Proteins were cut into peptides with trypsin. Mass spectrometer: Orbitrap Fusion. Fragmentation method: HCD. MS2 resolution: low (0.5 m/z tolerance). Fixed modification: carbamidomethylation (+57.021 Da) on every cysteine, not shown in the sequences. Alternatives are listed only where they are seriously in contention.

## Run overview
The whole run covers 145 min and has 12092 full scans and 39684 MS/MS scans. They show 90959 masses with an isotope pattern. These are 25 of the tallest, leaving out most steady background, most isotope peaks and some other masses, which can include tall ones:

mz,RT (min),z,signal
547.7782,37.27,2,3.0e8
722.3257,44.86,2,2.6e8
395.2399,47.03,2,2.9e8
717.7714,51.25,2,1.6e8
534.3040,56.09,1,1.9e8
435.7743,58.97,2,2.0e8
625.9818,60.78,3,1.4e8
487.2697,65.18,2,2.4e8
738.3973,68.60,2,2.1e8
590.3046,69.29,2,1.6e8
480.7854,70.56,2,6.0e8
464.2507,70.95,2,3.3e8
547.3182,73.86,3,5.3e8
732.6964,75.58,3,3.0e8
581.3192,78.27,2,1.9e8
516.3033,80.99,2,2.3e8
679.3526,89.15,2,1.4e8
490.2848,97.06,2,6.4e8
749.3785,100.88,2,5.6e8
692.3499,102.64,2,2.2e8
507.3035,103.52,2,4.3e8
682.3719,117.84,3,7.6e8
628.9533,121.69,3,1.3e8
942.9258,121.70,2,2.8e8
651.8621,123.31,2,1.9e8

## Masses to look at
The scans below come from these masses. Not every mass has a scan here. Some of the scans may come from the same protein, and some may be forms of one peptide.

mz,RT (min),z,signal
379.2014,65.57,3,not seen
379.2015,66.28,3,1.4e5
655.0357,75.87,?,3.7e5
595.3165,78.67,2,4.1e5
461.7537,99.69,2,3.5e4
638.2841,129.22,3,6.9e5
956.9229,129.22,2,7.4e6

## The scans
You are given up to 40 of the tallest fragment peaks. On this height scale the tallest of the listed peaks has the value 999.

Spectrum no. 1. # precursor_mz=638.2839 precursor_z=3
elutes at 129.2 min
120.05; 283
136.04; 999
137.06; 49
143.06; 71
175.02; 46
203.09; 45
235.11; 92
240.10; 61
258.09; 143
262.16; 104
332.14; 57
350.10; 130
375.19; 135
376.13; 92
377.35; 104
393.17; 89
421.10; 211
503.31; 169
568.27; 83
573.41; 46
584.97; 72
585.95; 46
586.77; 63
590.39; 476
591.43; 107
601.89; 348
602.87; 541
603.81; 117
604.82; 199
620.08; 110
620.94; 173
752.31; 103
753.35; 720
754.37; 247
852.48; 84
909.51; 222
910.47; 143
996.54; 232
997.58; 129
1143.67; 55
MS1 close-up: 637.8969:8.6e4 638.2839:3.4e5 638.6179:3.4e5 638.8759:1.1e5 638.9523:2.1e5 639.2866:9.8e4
Peptide: (+27.99)-NDYFSDFSGVYSQISR
Conf.: 0.85
Lower-ranked matches: something else, 0.15
Peak identities: y1 = 175.02 | y2 = 262.16 | y3 = 375.19 | y4 = 503.31 | y5 = 590.39 | y6 = 753.35 | y6(2+) = 377.35 | y7 = 852.48 | y8 = 909.51 | y9 = 996.54 | y10 = 1143.67 | b1 = 143.06 | b2 = 258.09 | b3 = 421.10 | b4 = 568.27 | y5-NH3 = 573.41 | y11-H2O(2+) = 620.94 | b2-H2O = 240.10 | b6-H2O = 752.31 | a3 = 393.17 | imm F = 120.05 | imm Y = 136.04 | y5 M+1 = 591.43 | y6 M+1 = 754.37 | y8 M+1 = 910.47 | y9 M+1 = 997.58

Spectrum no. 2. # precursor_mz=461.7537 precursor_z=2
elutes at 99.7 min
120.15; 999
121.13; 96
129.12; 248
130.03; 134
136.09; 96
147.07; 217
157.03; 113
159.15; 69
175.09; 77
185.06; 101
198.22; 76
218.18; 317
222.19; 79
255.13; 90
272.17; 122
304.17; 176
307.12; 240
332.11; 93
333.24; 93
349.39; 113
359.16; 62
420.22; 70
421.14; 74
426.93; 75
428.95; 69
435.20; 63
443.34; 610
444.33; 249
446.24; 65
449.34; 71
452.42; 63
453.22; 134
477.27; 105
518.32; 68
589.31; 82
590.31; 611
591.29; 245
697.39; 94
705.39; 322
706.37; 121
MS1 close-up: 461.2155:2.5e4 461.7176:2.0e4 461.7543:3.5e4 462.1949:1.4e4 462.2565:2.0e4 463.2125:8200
Peptide: QYQGSLVK
Conf.: 0.70
Lower-ranked matches: something else, 0.30
Peak identities: y1 = 147.07 | y3 = 359.16 | y4 = 446.24 | b3 = 420.22 | b4 = 477.27 | y1-H2O = 129.12 | a4 = 449.34 | imm Y = 136.09

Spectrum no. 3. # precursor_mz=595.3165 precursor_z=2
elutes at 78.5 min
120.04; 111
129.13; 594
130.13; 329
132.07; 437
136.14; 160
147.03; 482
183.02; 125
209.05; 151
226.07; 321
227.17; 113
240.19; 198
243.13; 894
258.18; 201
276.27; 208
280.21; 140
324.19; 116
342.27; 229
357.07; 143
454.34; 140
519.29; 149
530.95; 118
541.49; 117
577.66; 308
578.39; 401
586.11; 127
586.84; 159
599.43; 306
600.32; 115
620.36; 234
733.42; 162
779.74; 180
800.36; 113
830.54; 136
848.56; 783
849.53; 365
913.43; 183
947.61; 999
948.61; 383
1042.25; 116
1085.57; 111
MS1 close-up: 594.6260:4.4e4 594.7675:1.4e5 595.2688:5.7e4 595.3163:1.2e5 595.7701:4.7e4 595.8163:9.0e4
Peptide: ELVLNM(+15.99)GNGVK
Conf.: 0.90
Lower-ranked matches: none
Peak identities: y1 = 147.03 | y8 = 848.56 | y9 = 947.61 | y10(2+) = 530.95 | b2 = 243.13 | b3 = 342.27 | y1-H2O = 129.13 | b3-H2O = 324.19 | y8 M+1 = 849.53 | y9 M+1 = 948.61

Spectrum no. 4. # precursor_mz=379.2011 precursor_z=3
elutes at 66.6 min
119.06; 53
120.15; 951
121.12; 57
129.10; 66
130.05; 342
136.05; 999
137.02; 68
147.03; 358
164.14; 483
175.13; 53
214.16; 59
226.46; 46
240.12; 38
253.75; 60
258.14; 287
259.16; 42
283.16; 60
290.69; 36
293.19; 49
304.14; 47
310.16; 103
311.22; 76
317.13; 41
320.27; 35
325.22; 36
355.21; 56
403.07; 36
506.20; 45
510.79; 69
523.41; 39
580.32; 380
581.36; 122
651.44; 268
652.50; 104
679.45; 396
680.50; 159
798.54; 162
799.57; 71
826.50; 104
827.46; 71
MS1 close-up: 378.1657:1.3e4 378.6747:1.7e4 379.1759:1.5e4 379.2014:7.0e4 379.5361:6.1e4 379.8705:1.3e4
Peptide: RTPPAGVFYQ
Conf.: 0.99
Lower-ranked matches: none
Peak identities: y1 = 147.03 | y2 = 310.16 | b2 = 258.14 | b3 = 355.21 | b5 = 523.41 | b6 = 580.32 | b6(2+) = 290.69 | b7 = 679.45 | b8 = 826.50 | y2-NH3 = 293.19 | b2-H2O = 240.12 | a7 = 651.44 | b2(2+) or y1-NH3 = 130.05 | imm F = 120.15 | imm Y = 136.05 | b6 M+1 = 581.36 | b7 M+1 = 680.50 | b8 M+1 = 827.46

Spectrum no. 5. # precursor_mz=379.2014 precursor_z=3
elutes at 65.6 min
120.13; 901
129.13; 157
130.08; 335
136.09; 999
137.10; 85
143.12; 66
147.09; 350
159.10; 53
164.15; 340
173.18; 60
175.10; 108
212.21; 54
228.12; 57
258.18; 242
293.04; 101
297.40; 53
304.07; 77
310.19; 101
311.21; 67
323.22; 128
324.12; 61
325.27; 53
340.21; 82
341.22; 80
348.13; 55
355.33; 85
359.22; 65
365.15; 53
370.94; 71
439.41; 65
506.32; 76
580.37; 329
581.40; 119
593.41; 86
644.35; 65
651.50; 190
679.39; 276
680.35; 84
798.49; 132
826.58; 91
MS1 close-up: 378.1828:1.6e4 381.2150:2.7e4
Same precursor as scan 4. Shared peaks include that scan's b2, b3, b6, b7, b8, y1 and y2.
Peptide: RTPPAGVFYQ
Conf.: 0.99
Lower-ranked matches: none
Peak identities: y1 = 147.09 | y2 = 310.19 | b2 = 258.18 | b3 = 355.33 | b6 = 580.37 | b7 = 679.39 | b7(2+) = 340.21 | b8 = 826.58 | b5-NH3 = 506.32 | a1 or y1-H2O = 129.13 | imm F = 120.13 | imm Y = 136.09 | b6 M+1 = 581.40 | b7 M+1 = 680.35

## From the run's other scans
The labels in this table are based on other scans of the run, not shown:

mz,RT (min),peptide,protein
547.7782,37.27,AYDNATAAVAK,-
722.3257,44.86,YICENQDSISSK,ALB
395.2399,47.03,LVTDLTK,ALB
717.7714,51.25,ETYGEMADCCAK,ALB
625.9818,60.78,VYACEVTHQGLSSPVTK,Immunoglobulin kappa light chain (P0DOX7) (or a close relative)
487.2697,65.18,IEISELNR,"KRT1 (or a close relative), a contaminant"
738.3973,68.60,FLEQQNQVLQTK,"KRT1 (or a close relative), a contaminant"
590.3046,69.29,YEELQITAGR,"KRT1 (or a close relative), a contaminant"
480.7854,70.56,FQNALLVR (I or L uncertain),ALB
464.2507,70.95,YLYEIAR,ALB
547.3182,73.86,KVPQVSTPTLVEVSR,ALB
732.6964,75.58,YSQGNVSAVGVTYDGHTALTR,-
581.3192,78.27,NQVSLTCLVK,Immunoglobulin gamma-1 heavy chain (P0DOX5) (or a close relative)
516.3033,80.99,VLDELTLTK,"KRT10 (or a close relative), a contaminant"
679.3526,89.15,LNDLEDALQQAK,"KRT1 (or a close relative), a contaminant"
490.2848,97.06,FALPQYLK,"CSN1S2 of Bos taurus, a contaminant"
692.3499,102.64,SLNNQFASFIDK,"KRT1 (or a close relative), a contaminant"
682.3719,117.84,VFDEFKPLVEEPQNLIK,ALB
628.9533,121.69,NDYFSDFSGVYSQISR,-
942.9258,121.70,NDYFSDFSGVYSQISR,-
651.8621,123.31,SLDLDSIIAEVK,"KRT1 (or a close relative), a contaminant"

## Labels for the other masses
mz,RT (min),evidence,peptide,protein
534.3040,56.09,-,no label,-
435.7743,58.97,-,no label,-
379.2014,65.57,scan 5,RTPPAGVFYQ,-
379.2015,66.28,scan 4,RTPPAGVFYQ,-
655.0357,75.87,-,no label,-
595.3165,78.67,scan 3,ELVLNM(+15.99)GNGVK,-
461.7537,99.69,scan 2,QYQGSLVK (uncertain),-
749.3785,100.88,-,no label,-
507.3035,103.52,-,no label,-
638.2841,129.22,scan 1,(+27.99)-NDYFSDFSGVYSQISR,-
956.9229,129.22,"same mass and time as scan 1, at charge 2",(+27.99)-NDYFSDFSGVYSQISR,-